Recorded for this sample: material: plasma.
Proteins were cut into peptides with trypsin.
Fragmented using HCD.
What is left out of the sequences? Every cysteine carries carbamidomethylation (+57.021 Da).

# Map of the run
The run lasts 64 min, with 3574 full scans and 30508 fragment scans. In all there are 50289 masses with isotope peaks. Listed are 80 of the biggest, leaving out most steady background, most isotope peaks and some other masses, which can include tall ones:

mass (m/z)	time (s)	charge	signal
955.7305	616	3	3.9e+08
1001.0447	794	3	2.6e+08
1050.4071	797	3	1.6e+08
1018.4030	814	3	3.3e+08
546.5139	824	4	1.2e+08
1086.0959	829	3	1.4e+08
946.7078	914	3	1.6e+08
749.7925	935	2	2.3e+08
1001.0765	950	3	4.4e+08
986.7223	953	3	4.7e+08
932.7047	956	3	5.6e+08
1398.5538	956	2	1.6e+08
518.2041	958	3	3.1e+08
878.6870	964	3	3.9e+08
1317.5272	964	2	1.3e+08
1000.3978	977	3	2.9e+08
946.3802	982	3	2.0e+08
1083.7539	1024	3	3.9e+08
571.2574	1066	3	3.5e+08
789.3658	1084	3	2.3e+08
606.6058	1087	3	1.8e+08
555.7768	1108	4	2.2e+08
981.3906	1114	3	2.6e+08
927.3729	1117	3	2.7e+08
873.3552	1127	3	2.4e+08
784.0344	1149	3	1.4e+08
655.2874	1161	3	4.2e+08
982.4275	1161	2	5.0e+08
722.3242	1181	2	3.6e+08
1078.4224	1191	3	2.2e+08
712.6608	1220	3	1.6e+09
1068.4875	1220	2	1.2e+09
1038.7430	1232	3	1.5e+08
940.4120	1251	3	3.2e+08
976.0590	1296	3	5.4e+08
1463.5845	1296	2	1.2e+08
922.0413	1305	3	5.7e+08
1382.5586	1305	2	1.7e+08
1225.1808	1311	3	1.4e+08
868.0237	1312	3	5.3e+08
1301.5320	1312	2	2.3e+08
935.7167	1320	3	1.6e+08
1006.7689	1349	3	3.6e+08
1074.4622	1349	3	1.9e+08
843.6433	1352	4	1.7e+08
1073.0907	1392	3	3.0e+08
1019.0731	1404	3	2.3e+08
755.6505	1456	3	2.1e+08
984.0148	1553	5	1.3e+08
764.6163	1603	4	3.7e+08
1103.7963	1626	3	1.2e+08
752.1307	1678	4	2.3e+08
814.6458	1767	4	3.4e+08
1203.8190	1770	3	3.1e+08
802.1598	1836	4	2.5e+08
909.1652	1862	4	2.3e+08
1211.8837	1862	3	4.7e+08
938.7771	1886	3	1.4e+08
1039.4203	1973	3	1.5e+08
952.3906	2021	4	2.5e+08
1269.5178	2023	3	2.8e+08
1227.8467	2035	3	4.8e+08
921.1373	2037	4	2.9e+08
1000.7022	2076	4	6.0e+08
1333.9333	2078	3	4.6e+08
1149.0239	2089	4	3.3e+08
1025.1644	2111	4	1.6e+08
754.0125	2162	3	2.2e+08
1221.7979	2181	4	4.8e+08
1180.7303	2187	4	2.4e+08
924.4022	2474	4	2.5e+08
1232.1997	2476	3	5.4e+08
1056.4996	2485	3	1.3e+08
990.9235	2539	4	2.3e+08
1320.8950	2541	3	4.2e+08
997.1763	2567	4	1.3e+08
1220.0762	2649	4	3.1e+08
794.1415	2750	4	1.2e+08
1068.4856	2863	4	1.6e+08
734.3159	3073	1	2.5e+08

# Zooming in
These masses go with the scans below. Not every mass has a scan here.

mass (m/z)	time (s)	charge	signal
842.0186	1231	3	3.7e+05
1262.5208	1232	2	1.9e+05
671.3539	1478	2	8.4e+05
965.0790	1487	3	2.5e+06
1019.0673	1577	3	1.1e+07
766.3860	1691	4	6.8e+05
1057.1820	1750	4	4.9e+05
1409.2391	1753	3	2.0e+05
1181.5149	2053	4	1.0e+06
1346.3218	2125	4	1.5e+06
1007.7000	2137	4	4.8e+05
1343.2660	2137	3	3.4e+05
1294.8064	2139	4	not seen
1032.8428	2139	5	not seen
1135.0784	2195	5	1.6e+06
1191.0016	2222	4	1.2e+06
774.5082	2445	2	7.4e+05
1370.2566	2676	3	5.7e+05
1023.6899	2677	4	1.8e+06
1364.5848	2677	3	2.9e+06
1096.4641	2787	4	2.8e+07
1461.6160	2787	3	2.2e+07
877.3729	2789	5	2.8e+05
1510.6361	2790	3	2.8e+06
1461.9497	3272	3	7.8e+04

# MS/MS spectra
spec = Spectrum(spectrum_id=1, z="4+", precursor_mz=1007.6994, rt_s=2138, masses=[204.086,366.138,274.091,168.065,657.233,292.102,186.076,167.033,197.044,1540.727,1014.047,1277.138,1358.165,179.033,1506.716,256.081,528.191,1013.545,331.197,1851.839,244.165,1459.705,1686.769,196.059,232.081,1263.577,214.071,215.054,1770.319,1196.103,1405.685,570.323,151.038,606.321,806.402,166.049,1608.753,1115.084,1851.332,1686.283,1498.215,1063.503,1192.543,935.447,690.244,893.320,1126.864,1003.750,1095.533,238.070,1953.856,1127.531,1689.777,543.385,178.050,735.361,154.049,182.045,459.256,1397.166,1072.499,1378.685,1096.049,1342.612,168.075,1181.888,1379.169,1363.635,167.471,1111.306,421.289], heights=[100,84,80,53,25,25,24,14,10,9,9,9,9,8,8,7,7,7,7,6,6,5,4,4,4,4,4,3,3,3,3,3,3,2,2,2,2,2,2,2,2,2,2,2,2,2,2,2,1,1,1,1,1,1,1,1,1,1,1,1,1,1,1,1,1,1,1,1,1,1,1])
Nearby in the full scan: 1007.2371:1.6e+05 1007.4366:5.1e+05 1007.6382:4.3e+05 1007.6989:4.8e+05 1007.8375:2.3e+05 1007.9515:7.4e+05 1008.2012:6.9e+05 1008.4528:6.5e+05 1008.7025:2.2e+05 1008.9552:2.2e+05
Ion assignments: 168.065 ox HexNAc-2H2O | 186.076 ox HexNAc-H2O | 204.086 ox HexNAc | 244.165 y2 | 331.197 y3 | 366.138 ox HexHexNAc | 459.256 y4 | 528.191 ox Hex2HexNAc | 606.321 y5 | 735.361 y6 | 806.402 y7 | 935.447 y8 | 1063.503 y9 | 1072.499 Y2^3+ | 1192.543 y10 | 1263.577 y11 | 1506.716 Y1^2+ | 1770.319 Y4^2+ | 1851.332 Y5^2+ | 1851.839 Y5^2+ isotope
Assignment: LPTQNITFQTESSVAEQEAEFQSPK with an N-glycan of about 1216 Da, composition not settled, taking the precursor as the M+2 isotope peak
Match confidence: good

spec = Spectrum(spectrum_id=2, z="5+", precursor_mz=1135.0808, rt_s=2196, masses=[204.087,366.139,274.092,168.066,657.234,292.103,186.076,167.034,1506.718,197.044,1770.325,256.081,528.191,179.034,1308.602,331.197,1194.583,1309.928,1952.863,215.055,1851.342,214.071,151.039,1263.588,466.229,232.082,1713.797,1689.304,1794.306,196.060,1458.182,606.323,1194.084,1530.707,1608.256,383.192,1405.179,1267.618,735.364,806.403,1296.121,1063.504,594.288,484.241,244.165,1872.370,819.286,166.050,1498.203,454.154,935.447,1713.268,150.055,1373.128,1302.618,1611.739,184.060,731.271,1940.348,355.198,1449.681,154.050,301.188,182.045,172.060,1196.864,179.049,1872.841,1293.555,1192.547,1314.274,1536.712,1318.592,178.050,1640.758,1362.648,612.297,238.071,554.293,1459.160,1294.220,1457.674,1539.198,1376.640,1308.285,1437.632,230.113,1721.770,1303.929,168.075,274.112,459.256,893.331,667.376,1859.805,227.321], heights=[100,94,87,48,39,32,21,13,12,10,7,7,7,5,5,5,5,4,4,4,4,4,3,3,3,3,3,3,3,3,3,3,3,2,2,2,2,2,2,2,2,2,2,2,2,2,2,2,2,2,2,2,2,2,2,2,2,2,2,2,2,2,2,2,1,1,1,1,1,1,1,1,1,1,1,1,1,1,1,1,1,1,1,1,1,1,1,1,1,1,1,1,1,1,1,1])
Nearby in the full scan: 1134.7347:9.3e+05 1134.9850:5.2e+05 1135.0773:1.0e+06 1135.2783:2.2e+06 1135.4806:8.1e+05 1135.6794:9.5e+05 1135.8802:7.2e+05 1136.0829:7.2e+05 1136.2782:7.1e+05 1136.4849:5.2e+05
Ion assignments: 168.066 ox HexNAc-2H2O | 186.076 ox HexNAc-H2O | 204.087 ox HexNAc | 230.113 internal-TQ | 244.165 y2 | 274.092 ox NeuAc-H2O | 292.103 ox NeuAc | 331.197 y3 | 366.139 ox HexHexNAc | 459.256 y4 | 528.191 ox Hex2HexNAc | 554.293 b5 | 606.323 y5 | 657.234 ox HexHexNAcNeuAc | 667.376 b6 | 735.364 y6 | 806.403 y7 | 935.447 y8 | 1063.504 y9 | 1192.547 y10 | 1263.588 y11 | 1362.648 y12 | 1405.179 Y0^2+ | 1449.681 y13 | 1506.718 Y1^2+ | 1536.712 y14 | 1608.256 Y2^2+ | 1770.325 Y4^2+ | 1851.342 Y5^2+
Assignment: LPTQN(HexNAc5Hex6NeuAc3)ITFQTESSVAEQEAEFQSPK with an M+1 precursor
Match confidence: good

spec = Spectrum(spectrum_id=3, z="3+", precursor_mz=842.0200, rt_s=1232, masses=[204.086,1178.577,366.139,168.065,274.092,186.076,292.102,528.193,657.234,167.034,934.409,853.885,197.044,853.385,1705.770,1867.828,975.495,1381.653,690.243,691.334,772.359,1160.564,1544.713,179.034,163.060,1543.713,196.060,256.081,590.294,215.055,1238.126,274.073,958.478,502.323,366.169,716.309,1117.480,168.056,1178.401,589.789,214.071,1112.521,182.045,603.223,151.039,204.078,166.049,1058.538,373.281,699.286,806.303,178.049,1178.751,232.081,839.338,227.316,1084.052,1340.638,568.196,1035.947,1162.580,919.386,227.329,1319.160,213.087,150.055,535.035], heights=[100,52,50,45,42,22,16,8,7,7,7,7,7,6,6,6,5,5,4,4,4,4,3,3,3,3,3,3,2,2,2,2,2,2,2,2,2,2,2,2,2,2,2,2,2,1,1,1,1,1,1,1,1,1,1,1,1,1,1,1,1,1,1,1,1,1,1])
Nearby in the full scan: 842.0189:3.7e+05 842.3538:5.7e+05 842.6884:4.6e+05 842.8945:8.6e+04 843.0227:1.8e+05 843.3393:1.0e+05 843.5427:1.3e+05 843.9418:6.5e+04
Ion assignments: 168.065 ox HexNAc-2H2O | 186.076 ox HexNAc-H2O | 204.086 ox HexNAc | 274.092 ox NeuAc-H2O | 292.102 ox NeuAc | 366.139 ox HexHexNAc | 373.281 y3 | 502.323 y4 | 528.193 ox Hex2HexNAc | 589.789 Y1^2+ | 590.294 Y1^2+ isotope | 603.223 b5 | 657.234 ox HexHexNAcNeuAc | 691.334 Y2^2+ | 699.286 b6-NH3 | 716.309 b6 | 772.359 Y3^2+ | 853.385 Y4^2+ | 853.885 Y4^2+ isotope | 934.409 Y5^2+ | 975.495 Y0 | 1178.577 Y1 | 1381.653 Y2 | 1543.713 Y3 | 1544.713 Y3 isotope | 1705.770 Y4 | 1867.828 Y5
Assignment: EN(HexNAc3Hex4NeuAc1)ETEIIK
Match confidence: good

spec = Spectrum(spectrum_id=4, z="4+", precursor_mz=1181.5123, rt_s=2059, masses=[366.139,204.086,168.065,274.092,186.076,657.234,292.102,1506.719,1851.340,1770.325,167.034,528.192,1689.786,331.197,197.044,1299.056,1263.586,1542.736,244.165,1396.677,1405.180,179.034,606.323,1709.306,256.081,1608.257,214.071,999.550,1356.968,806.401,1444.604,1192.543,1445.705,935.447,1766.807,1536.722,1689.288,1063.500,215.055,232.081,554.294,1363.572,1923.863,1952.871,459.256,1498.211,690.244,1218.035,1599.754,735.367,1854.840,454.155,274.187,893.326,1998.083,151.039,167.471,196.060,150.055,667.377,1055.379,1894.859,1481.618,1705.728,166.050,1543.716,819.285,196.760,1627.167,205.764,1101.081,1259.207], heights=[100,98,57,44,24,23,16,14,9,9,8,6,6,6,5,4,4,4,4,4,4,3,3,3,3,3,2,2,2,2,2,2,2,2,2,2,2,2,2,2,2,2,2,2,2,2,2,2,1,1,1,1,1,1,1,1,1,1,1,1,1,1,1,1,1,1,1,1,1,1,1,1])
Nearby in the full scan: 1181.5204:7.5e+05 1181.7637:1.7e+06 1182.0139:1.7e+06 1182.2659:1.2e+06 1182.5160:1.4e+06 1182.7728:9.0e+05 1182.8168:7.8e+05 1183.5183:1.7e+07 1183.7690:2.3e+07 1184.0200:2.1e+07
Ion assignments: 168.065 ox HexNAc-2H2O | 186.076 ox HexNAc-H2O | 204.086 ox HexNAc | 244.165 y2 | 274.092 ox NeuAc-H2O | 292.102 ox NeuAc | 331.197 y3 | 366.139 ox HexHexNAc | 459.256 y4 | 528.192 ox Hex2HexNAc | 554.294 b5 | 606.323 y5 | 657.234 ox HexHexNAcNeuAc | 667.377 b6 | 735.367 y6 | 806.401 y7 | 935.447 y8 | 1063.500 y9 | 1192.543 y10 | 1263.586 y11 | 1405.180 Y0^2+ | 1506.719 Y1^2+ | 1536.722 y14 | 1608.257 Y2^2+ | 1689.288 Y3^2+ | 1689.786 Y3^2+ isotope | 1766.807 y16 | 1770.325 Y4^2+ | 1851.340 Y5^2+ | 1894.859 y17
Assignment: LPTQN(HexNAc4Hex5NeuAc1)ITFQTESSVAEQEAEFQSPK
Match confidence: good

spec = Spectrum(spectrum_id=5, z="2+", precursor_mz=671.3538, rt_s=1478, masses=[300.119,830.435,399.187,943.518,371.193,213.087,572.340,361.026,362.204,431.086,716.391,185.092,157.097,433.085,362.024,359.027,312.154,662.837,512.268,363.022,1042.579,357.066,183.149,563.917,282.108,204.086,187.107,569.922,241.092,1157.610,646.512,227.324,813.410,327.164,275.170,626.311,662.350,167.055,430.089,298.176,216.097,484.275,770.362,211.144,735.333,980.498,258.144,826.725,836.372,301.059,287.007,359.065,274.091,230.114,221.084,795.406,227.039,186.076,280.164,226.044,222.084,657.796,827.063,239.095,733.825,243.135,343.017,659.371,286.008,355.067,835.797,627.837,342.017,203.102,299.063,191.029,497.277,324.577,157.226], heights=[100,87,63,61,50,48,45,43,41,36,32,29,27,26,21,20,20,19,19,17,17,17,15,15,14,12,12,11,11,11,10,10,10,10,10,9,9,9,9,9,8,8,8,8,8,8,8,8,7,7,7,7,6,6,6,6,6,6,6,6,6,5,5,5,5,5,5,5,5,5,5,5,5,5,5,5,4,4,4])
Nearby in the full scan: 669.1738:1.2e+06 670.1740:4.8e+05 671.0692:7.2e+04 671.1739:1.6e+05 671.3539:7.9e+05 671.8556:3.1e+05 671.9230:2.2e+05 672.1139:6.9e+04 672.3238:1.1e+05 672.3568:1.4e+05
Ion assignments: 157.097 a2 | 183.149 internal-PI-CO | 185.092 b2 | 211.144 internal-PI | 213.087 internal-PD | 216.097 internal-SQ | 258.144 y2-NH3 | 275.170 y2 | 280.164 internal-SPI-H2O | 282.108 b3-H2O | 298.176 internal-SPI | 300.119 b3 | 312.154 internal-PDV | 362.204 y3 | 371.193 a4 | 399.187 b4 | 484.275 a5 | 512.268 b5 | 572.340 y5 | 626.311 b6 | 627.837 y12^2+ | 659.371 y6 | 662.350 precursor-H2O^2+ | 662.837 precursor-NH3^2+ | 716.391 y7 | 770.362 b8 | 813.410 y8-NH3 | 830.435 y8 | 943.518 y9 | 980.498 b10 | 1042.579 y10 | 1157.610 y11
Assignment: SPDVINGSPISQK
Match confidence: firm

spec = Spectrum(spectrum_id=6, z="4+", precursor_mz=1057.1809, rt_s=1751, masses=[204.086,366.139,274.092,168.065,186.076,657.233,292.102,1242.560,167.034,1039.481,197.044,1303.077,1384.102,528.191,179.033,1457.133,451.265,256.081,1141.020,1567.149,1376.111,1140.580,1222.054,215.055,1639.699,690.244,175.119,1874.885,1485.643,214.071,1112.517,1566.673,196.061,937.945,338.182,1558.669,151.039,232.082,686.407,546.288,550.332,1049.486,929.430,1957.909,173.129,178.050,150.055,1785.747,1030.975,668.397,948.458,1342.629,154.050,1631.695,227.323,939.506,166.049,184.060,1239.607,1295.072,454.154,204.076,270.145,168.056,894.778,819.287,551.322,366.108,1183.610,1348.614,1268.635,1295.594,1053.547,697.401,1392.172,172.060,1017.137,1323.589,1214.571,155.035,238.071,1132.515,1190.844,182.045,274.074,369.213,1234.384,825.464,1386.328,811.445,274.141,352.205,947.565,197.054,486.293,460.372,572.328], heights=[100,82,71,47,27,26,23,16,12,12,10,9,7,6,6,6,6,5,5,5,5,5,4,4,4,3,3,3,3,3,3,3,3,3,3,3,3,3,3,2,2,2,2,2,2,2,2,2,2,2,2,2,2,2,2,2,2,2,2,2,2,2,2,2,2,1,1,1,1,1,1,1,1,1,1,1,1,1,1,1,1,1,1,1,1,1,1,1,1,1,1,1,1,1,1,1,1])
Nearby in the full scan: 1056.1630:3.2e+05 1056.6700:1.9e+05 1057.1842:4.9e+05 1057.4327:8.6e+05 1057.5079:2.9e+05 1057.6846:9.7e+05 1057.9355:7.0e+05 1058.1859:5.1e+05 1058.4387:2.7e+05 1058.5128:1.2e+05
Ion assignments: 168.065 ox HexNAc-2H2O | 175.119 y1 | 186.076 ox HexNAc-H2O | 204.086 ox HexNAc | 274.092 ox NeuAc-H2O | 292.102 ox NeuAc | 338.182 y2 | 366.139 ox HexHexNAc | 451.265 y3 | 528.191 ox Hex2HexNAc | 550.332 y4 | 657.233 ox HexHexNAcNeuAc | 697.401 y5 | 825.464 y6 | 937.945 Y0^2+ | 939.506 y7 | 1039.481 Y1^2+ | 1053.547 y8 | 1112.517 Y1+Fuc^2+ | 1140.580 y9 | 1141.020 Y2^2+ | 1222.054 Y3^2+ | 1268.635 y10 | 1303.077 Y4^2+ | 1384.102 Y5^2+ | 1874.885 Y0
Assignment: YNSQN(HexNAc4Hex5Fuc1NeuAc2)QSNNQFVLYR
Match confidence: good

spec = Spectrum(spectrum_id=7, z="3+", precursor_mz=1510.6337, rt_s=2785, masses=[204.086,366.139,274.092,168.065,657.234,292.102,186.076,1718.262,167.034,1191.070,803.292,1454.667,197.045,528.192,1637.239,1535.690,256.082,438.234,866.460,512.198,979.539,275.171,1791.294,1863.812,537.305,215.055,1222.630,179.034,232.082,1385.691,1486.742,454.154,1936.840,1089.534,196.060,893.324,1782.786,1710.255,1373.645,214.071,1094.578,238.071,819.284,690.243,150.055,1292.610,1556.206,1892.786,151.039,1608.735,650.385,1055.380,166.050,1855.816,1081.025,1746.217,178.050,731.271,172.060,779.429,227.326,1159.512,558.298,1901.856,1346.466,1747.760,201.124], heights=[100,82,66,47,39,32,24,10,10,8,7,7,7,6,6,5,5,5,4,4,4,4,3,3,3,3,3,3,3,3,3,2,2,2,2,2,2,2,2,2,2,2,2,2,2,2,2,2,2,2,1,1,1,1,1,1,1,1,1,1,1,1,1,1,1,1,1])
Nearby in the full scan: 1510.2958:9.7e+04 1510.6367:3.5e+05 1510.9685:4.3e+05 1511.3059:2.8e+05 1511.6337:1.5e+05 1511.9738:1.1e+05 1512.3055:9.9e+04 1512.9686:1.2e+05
Ion assignments: 168.065 ox HexNAc-2H2O | 186.076 ox HexNAc-H2O | 201.124 b2 | 204.086 ox HexNAc | 274.092 ox NeuAc-H2O | 275.171 y3 | 292.102 ox NeuAc | 366.139 ox HexHexNAc | 438.234 y4 | 512.198 ox HexHexNAcFuc | 528.192 ox Hex2HexNAc | 537.305 y5 | 650.385 y6 | 657.234 ox HexHexNAcNeuAc | 779.429 y7 | 866.460 y8 | 979.539 y9 | 1089.534 Y0^2+ | 1094.578 y10 | 1191.070 Y1^2+ | 1222.630 y11 | 1292.610 Y2^2+ | 1373.645 Y3^2+ | 1385.691 y12 | 1454.667 Y4^2+ | 1486.742 y13 | 1535.690 Y5^2+
Assignment: SLTFN(HexNAc4Hex5Fuc1NeuAc2)ETYQDISELVYGAK with an M+1 precursor
Match confidence: good

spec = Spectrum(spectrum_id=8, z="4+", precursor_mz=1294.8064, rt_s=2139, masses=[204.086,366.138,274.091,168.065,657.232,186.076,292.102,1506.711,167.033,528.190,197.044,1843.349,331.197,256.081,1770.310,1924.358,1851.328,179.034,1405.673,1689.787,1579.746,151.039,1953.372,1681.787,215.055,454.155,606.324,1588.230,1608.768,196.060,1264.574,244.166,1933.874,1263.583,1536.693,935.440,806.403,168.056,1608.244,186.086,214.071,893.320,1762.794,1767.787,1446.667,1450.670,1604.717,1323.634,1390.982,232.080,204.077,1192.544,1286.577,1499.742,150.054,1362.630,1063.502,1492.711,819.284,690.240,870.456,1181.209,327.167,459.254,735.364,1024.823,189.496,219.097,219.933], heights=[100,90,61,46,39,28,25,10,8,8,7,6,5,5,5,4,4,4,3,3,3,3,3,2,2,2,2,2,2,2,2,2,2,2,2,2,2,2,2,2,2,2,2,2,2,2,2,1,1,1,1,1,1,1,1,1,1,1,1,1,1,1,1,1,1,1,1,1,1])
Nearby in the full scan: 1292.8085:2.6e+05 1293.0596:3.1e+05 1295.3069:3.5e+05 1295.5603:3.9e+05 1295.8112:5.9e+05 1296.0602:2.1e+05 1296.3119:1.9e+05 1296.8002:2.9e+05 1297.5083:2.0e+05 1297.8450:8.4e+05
Ion assignments: 168.065 ox HexNAc-2H2O | 186.076 ox HexNAc-H2O | 204.086 ox HexNAc | 244.166 y2 | 274.091 ox NeuAc-H2O | 292.102 ox NeuAc | 327.167 internal-PTQ | 331.197 y3 | 366.138 ox HexHexNAc | 459.254 y4 | 528.190 ox Hex2HexNAc | 606.324 y5 | 657.232 ox HexHexNAcNeuAc | 735.364 y6 | 806.403 y7 | 935.440 y8 | 1063.502 y9 | 1192.544 y10 | 1263.583 y11 | 1506.711 Y1^2+ | 1536.693 y14 | 1608.244 Y2^2+ | 1770.310 Y4^2+ | 1851.328 Y5^2+
Assignment: LPTQNITFQTESSVAEQEAEFQSPK carrying about 2367 Da of N-glycan of unsettled composition
Match confidence: good

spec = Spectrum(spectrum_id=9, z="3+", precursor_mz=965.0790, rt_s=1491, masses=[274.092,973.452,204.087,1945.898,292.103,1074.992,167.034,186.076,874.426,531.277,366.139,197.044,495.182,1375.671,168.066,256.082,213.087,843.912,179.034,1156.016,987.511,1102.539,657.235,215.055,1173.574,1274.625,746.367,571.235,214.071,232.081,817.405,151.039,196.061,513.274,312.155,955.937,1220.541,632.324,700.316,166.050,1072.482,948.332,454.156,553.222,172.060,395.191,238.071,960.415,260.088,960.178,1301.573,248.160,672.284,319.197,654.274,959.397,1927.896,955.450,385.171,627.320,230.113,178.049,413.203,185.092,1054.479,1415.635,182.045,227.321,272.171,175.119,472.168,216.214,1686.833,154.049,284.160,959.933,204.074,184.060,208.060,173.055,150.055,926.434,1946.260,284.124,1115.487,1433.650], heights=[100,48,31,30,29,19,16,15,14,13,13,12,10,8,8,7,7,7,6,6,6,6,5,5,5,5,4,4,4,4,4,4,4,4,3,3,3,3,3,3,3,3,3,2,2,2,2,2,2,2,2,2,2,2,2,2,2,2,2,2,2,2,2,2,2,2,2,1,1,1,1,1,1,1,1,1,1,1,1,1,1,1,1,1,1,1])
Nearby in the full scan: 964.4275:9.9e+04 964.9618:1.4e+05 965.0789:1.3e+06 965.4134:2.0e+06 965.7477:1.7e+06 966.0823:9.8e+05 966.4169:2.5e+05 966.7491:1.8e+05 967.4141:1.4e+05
Ion assignments: 168.066 ox HexNAc-2H2O | 173.055 b2 | 185.092 internal-SP | 186.076 ox HexNAc-H2O | 204.087 ox HexNAc | 213.087 internal-PD | 248.160 y2 | 260.088 b3 | 274.092 ox NeuAc-H2O | 284.124 internal-PDA | 292.103 ox NeuAc | 312.155 internal-PDV | 319.197 y3 | 366.139 ox HexHexNAc | 385.171 internal-TPDA | 413.203 internal-PDVT | 454.156 b5-H2O | 472.168 b5 | 531.277 y5 | 553.222 b6-H2O | 571.235 b6 | 632.324 y6 | 654.274 b7-H2O | 657.235 ox HexHexNAcNeuAc | 672.284 b7 | 746.367 y7 | 817.405 y8 | 843.912 y17^2+ | 874.426 y9 | 959.397 b10 | 973.452 Y0^2+ | 987.511 y10 | 1072.482 b11 | 1074.992 Y1^2+ | 1102.539 y11 | 1173.574 y12 | 1274.625 y13 | 1375.671 y14 | 1415.635 b15 | 1945.898 Y0
Assignment: DGSPDVTTADIGANTPDATK with O-linked sugar of composition HexNAc1Hex1NeuAc2 (+947.323 Da) (unlocalised)
Match confidence: good

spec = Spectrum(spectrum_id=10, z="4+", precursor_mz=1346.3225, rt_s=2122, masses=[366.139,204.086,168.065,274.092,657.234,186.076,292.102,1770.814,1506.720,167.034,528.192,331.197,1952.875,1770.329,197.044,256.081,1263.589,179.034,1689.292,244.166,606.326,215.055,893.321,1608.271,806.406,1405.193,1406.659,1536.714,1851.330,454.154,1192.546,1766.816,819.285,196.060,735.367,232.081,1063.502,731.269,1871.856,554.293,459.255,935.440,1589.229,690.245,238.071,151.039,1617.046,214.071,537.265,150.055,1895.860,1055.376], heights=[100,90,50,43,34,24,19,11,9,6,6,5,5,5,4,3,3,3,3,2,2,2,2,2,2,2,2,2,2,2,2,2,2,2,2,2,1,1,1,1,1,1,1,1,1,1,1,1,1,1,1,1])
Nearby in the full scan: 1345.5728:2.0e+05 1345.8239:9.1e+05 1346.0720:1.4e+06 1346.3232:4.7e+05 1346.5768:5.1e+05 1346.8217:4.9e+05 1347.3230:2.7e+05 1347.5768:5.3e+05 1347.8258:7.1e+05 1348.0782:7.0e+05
Ion assignments: 168.065 ox HexNAc-2H2O | 186.076 ox HexNAc-H2O | 204.086 ox HexNAc | 244.166 y2 | 274.092 ox NeuAc-H2O | 292.102 ox NeuAc | 331.197 y3 | 366.139 ox HexHexNAc | 459.255 y4 | 528.192 ox Hex2HexNAc | 537.265 b5-NH3 | 554.293 b5 | 606.326 y5 | 657.234 ox HexHexNAcNeuAc | 735.367 y6 | 806.406 y7 | 935.440 y8 | 1063.502 y9 | 1192.546 y10 | 1263.589 y11 | 1506.720 Y1^2+ | 1536.714 y14 | 1608.271 Y2^2+ | 1689.292 Y3^2+ | 1766.816 y16 | 1851.330 Y5^2+
Assignment: LPTQNITFQTESSVAEQEAEFQSPK plus an N-glycan near 2571 Da; its composition is open, taking the precursor as the M+2 isotope peak
Match confidence: good

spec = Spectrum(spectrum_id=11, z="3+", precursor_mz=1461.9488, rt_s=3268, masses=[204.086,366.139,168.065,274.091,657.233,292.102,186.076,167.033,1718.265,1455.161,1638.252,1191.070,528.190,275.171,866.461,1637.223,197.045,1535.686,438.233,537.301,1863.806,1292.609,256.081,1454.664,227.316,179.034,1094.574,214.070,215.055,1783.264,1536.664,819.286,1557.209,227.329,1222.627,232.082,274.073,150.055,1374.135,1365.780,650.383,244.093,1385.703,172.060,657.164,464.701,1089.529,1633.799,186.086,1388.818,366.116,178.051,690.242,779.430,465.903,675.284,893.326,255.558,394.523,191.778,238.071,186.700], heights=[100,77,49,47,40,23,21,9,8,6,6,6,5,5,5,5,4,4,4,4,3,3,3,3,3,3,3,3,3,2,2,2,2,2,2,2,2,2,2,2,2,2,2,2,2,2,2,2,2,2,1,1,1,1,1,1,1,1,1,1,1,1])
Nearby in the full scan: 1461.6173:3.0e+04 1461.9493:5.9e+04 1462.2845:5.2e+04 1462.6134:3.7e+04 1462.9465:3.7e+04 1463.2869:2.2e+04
Ion assignments: 168.065 ox HexNAc-2H2O | 186.076 ox HexNAc-H2O | 204.086 ox HexNAc | 244.093 internal-NE | 274.091 ox NeuAc-H2O | 275.171 y3 | 292.102 ox NeuAc | 366.139 ox HexHexNAc | 438.233 y4 | 528.190 ox Hex2HexNAc | 537.301 y5 | 650.383 y6 | 657.233 ox HexHexNAcNeuAc | 779.430 y7 | 866.461 y8 | 1089.529 Y0^2+ | 1094.574 y10 | 1191.070 Y1^2+ | 1222.627 y11 | 1292.609 Y2^2+ | 1385.703 y12 | 1454.664 Y4^2+ | 1455.161 Y4^2+ isotope | 1535.686 Y5^2+
Assignment: SLTFN(HexNAc4Hex5NeuAc2)ETYQDISELVYGAK with an M+1 precursor
Match confidence: good

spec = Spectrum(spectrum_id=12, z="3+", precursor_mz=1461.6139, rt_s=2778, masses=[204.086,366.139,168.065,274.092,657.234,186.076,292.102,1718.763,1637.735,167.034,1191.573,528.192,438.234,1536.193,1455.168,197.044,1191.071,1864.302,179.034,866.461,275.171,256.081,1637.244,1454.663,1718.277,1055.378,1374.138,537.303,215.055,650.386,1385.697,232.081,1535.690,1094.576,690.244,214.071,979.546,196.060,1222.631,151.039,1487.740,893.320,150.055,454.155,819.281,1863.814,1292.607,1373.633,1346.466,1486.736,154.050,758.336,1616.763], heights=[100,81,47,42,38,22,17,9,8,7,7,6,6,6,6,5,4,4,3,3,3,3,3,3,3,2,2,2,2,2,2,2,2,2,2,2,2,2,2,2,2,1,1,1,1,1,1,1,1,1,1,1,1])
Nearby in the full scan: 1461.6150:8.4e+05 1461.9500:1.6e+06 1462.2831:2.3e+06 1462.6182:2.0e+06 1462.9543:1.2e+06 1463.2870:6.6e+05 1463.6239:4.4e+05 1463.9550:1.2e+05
Ion assignments: 168.065 ox HexNAc-2H2O | 186.076 ox HexNAc-H2O | 204.086 ox HexNAc | 274.092 ox NeuAc-H2O | 275.171 y3 | 292.102 ox NeuAc | 366.139 ox HexHexNAc | 438.234 y4 | 528.192 ox Hex2HexNAc | 537.303 y5 | 650.386 y6 | 657.234 ox HexHexNAcNeuAc | 866.461 y8 | 979.546 y9 | 1094.576 y10 | 1191.071 Y1^2+ | 1191.573 Y1^2+ isotope | 1222.631 y11 | 1292.607 Y2^2+ | 1373.633 Y3^2+ | 1374.138 Y3^2+ isotope | 1385.697 y12 | 1454.663 Y4^2+ | 1455.168 Y4^2+ isotope | 1486.736 y13 | 1487.740 y13 isotope | 1535.690 Y5^2+ | 1536.193 Y5^2+ isotope
Assignment: SLTFN(HexNAc4Hex5NeuAc2)ETYQDISELVYGAK
Match confidence: good

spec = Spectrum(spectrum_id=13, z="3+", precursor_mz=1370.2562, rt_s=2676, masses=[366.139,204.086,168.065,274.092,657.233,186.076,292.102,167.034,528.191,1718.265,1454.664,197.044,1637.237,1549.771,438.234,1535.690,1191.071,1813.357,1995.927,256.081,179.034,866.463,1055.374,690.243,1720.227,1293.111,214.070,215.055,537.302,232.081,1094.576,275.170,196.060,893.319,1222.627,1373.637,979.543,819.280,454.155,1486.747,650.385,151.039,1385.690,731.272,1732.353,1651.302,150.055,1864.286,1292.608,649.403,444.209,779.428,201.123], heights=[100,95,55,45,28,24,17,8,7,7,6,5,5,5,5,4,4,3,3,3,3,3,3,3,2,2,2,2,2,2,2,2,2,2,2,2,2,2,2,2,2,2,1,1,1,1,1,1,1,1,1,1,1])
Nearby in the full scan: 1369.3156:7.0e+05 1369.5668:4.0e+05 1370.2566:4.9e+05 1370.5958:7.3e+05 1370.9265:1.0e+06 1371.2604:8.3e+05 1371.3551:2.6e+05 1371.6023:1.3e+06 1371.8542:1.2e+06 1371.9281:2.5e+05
Ion assignments: 168.065 ox HexNAc-2H2O | 186.076 ox HexNAc-H2O | 201.123 b2 | 204.086 ox HexNAc | 275.170 y3 | 366.139 ox HexHexNAc | 438.234 y4 | 444.209 internal-QDIS | 528.191 ox Hex2HexNAc | 537.302 y5 | 650.385 y6 | 779.428 y7 | 866.463 y8 | 979.543 y9 | 1094.576 y10 | 1191.071 Y1^2+ | 1222.627 y11 | 1292.608 Y2^2+ | 1293.111 Y2^2+ isotope | 1373.637 Y3^2+ | 1385.690 y12 | 1454.664 Y4^2+ | 1486.747 y13 | 1535.690 Y5^2+
Assignment: SLTFNETYQDISELVYGAK carrying about 1931 Da of N-glycan of unsettled composition
Match confidence: good

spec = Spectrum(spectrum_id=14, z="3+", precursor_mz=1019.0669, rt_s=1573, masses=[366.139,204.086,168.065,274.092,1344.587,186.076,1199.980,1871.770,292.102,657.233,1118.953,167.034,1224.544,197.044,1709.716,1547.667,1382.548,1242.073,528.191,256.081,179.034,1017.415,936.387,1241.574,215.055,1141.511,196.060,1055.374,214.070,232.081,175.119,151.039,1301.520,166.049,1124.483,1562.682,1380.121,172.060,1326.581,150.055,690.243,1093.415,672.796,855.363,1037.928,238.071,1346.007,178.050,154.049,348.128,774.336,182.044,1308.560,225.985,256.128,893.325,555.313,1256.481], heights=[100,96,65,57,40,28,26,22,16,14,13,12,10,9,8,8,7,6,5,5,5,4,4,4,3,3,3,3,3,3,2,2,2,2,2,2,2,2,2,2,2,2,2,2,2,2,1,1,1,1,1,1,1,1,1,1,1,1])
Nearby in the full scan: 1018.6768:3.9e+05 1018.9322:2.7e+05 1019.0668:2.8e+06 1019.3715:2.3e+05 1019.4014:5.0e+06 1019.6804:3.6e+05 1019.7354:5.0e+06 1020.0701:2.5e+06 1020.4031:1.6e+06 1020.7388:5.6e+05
Ion assignments: -
Assignment: unassigned

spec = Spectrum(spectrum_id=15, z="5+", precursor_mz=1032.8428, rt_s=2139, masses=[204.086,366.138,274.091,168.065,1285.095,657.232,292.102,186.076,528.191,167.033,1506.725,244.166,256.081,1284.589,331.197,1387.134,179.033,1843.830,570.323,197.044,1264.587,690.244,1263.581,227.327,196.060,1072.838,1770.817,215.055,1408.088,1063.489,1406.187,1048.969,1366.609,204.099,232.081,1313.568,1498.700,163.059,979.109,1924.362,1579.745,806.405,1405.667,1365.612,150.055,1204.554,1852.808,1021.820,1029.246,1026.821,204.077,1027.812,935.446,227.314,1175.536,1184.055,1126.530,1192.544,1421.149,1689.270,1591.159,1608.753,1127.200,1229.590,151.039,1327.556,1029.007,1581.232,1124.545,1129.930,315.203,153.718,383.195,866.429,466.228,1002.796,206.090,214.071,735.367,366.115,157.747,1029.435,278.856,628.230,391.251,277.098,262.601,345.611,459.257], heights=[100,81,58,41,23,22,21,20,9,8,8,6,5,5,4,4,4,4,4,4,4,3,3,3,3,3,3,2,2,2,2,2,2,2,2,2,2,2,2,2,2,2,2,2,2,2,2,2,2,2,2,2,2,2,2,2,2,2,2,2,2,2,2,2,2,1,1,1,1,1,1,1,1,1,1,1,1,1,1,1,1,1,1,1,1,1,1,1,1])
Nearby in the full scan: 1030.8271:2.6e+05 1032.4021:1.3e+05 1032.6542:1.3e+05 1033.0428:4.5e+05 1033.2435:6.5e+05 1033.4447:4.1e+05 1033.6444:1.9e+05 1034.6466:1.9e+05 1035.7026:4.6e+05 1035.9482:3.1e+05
Ion assignments: 168.065 ox HexNAc-2H2O | 186.076 ox HexNAc-H2O | 204.086 ox HexNAc | 244.166 y2 | 274.091 ox NeuAc-H2O | 292.102 ox NeuAc | 331.197 y3 | 366.138 ox HexHexNAc | 459.257 y4 | 528.191 ox Hex2HexNAc | 657.232 ox HexHexNAcNeuAc | 735.367 y6 | 806.405 y7 | 935.446 y8 | 1063.489 y9 | 1126.530 Y3^3+ | 1175.536 y10-NH3 | 1192.544 y10 | 1263.581 y11 | 1264.587 y11 isotope | 1506.725 Y1^2+ | 1579.745 Y1+Fuc^2+ | 1689.270 Y3^2+
Assignment: LPTQN(HexNAc4Hex5Fuc1NeuAc2)ITFQTESSVAEQEAEFQSPK
Match confidence: good

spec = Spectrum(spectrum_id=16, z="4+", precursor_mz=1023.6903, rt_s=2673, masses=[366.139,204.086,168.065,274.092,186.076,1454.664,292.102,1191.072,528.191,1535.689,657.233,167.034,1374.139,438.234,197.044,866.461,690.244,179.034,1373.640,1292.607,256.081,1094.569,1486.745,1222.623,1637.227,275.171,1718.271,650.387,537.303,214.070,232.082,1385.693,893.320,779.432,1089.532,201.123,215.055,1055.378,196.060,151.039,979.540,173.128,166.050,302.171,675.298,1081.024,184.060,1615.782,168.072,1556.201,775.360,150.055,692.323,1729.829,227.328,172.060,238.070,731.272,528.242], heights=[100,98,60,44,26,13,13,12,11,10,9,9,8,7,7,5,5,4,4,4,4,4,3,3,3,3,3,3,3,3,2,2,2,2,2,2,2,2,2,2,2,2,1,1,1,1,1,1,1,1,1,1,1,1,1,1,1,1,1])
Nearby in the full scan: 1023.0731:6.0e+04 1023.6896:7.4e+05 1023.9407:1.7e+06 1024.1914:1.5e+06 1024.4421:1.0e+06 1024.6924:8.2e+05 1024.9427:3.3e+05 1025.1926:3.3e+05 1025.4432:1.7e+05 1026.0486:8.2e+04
Ion assignments: 168.065 ox HexNAc-2H2O | 173.128 a2 | 186.076 ox HexNAc-H2O | 201.123 b2 | 204.086 ox HexNAc | 274.092 ox NeuAc-H2O | 275.171 y3 | 292.102 ox NeuAc | 302.171 b3 | 366.139 ox HexHexNAc | 438.234 y4 | 528.191 ox Hex2HexNAc | 537.303 y5 | 650.387 y6 | 657.233 ox HexHexNAcNeuAc | 675.298 b6-NH3 | 692.323 b6 | 775.360 b7-H2O | 779.432 y7 | 866.461 y8 | 979.540 y9 | 1089.532 Y0^2+ | 1094.569 y10 | 1191.072 Y1^2+ | 1222.623 y11 | 1292.607 Y2^2+ | 1373.640 Y3^2+ | 1374.139 Y3^2+ isotope | 1385.693 y12 | 1454.664 Y4^2+ | 1486.745 y13 | 1535.689 Y5^2+ | 1615.782 y14 | 1729.829 y15
Assignment: SLTFN(HexNAc4Hex5NeuAc1)ETYQDISELVYGAK
Match confidence: good

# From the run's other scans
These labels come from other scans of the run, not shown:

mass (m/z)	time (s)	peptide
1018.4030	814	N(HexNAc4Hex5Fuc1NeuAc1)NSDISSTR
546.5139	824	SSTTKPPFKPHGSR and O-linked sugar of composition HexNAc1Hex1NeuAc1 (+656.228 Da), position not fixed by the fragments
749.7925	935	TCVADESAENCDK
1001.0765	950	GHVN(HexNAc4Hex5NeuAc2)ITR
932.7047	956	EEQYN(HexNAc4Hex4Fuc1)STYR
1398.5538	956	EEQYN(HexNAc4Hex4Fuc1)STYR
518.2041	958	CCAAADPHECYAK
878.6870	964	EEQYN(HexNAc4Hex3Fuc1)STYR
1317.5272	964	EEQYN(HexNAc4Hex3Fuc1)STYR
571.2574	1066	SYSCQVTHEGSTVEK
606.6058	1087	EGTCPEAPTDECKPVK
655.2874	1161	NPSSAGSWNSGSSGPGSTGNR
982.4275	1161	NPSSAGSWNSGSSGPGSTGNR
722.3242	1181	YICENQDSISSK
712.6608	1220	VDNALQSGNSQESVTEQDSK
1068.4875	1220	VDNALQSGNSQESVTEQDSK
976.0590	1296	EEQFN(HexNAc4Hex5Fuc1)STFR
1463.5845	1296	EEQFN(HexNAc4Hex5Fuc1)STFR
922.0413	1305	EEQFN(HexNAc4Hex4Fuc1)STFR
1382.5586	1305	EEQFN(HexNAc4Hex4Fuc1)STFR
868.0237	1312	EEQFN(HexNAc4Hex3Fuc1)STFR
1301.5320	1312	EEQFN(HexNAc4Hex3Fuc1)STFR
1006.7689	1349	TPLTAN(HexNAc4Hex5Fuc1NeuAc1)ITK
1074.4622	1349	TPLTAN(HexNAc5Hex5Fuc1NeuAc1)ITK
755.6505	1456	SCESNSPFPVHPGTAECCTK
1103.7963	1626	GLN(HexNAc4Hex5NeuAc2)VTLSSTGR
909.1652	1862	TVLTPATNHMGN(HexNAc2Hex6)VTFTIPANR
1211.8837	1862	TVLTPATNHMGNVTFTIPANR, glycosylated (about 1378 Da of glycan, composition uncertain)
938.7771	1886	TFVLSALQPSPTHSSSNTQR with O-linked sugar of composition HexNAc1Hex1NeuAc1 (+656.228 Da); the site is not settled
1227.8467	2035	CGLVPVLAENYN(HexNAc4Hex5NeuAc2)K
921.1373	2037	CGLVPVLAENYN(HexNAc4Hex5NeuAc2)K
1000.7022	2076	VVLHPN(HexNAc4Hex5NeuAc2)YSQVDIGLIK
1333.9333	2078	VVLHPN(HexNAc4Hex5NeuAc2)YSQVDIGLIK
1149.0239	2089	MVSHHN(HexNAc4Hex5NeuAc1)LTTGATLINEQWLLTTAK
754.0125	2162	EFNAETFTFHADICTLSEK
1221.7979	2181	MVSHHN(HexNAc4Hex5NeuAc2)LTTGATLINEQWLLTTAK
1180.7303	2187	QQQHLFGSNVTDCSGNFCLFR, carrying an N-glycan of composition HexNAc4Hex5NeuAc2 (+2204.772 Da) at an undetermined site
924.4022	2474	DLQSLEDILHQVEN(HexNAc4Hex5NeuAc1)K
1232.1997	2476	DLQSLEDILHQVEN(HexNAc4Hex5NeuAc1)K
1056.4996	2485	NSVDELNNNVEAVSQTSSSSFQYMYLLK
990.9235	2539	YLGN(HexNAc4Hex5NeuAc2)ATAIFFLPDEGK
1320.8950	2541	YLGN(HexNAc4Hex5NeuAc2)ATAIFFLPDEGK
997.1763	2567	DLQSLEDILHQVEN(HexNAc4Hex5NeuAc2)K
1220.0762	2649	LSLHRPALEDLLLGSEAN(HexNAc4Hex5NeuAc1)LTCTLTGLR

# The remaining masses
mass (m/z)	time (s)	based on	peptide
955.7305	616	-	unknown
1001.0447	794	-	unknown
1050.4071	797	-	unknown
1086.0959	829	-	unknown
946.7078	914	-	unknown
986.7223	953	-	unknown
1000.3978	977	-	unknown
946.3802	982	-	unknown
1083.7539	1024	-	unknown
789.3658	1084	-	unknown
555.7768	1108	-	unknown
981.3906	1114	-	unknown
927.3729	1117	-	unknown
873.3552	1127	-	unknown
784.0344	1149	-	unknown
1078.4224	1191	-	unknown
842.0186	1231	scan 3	EN(HexNAc3Hex4NeuAc1)ETEIIK
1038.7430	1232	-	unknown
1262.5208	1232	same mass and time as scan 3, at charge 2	EN(HexNAc3Hex4NeuAc1)ETEIIK
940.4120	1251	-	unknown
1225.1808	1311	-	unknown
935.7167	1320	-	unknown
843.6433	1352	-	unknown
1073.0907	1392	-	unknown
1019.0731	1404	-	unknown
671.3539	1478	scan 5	SPDVINGSPISQK
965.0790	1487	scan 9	DGSPDVTTADIGANTPDATK and O-linked sugar of composition HexNAc1Hex1NeuAc2 (+947.323 Da), position not fixed by the fragments
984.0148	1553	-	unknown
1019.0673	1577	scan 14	unknown
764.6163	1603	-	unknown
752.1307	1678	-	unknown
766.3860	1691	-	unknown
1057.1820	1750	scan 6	YNSQN(HexNAc4Hex5Fuc1NeuAc2)QSNNQFVLYR
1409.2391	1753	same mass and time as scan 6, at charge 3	YNSQN(HexNAc4Hex5Fuc1NeuAc2)QSNNQFVLYR
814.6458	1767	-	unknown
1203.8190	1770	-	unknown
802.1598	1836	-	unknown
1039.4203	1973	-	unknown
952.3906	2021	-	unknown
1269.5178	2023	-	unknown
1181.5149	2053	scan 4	LPTQN(HexNAc4Hex5NeuAc1)ITFQTESSVAEQEAEFQSPK
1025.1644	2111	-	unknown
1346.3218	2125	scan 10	LPTQNITFQTESSVAEQEAEFQSPK carrying about 2571 Da of N-glycan of unsettled composition, taking the precursor as the M+2 isotope peak
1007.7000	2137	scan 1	LPTQNITFQTESSVAEQEAEFQSPK plus an N-glycan near 1216 Da; its composition is open, taking the precursor as the M+2 isotope peak
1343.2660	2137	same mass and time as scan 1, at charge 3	LPTQNITFQTESSVAEQEAEFQSPK, glycosylated (about 1216 Da of glycan, composition uncertain), taking the precursor as the M+2 isotope peak
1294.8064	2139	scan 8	LPTQNITFQTESSVAEQEAEFQSPK carrying about 2367 Da of N-glycan of unsettled composition
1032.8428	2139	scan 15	LPTQN(HexNAc4Hex5Fuc1NeuAc2)ITFQTESSVAEQEAEFQSPK
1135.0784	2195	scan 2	LPTQN(HexNAc5Hex6NeuAc3)ITFQTESSVAEQEAEFQSPK with an M+1 precursor
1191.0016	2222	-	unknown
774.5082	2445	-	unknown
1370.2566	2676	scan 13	SLTFNETYQDISELVYGAK with an N-glycan of about 1931 Da, composition not settled
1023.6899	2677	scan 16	SLTFN(HexNAc4Hex5NeuAc1)ETYQDISELVYGAK
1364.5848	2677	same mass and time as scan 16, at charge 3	SLTFN(HexNAc4Hex5NeuAc1)ETYQDISELVYGAK
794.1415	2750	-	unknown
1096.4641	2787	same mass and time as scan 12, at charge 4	SLTFN(HexNAc4Hex5NeuAc2)ETYQDISELVYGAK
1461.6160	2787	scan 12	SLTFN(HexNAc4Hex5NeuAc2)ETYQDISELVYGAK
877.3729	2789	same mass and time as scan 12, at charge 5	SLTFN(HexNAc4Hex5NeuAc2)ETYQDISELVYGAK
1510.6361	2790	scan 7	SLTFN(HexNAc4Hex5Fuc1NeuAc2)ETYQDISELVYGAK with an M+1 precursor
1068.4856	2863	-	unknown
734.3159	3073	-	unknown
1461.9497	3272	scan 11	SLTFN(HexNAc4Hex5NeuAc2)ETYQDISELVYGAK with an M+1 precursor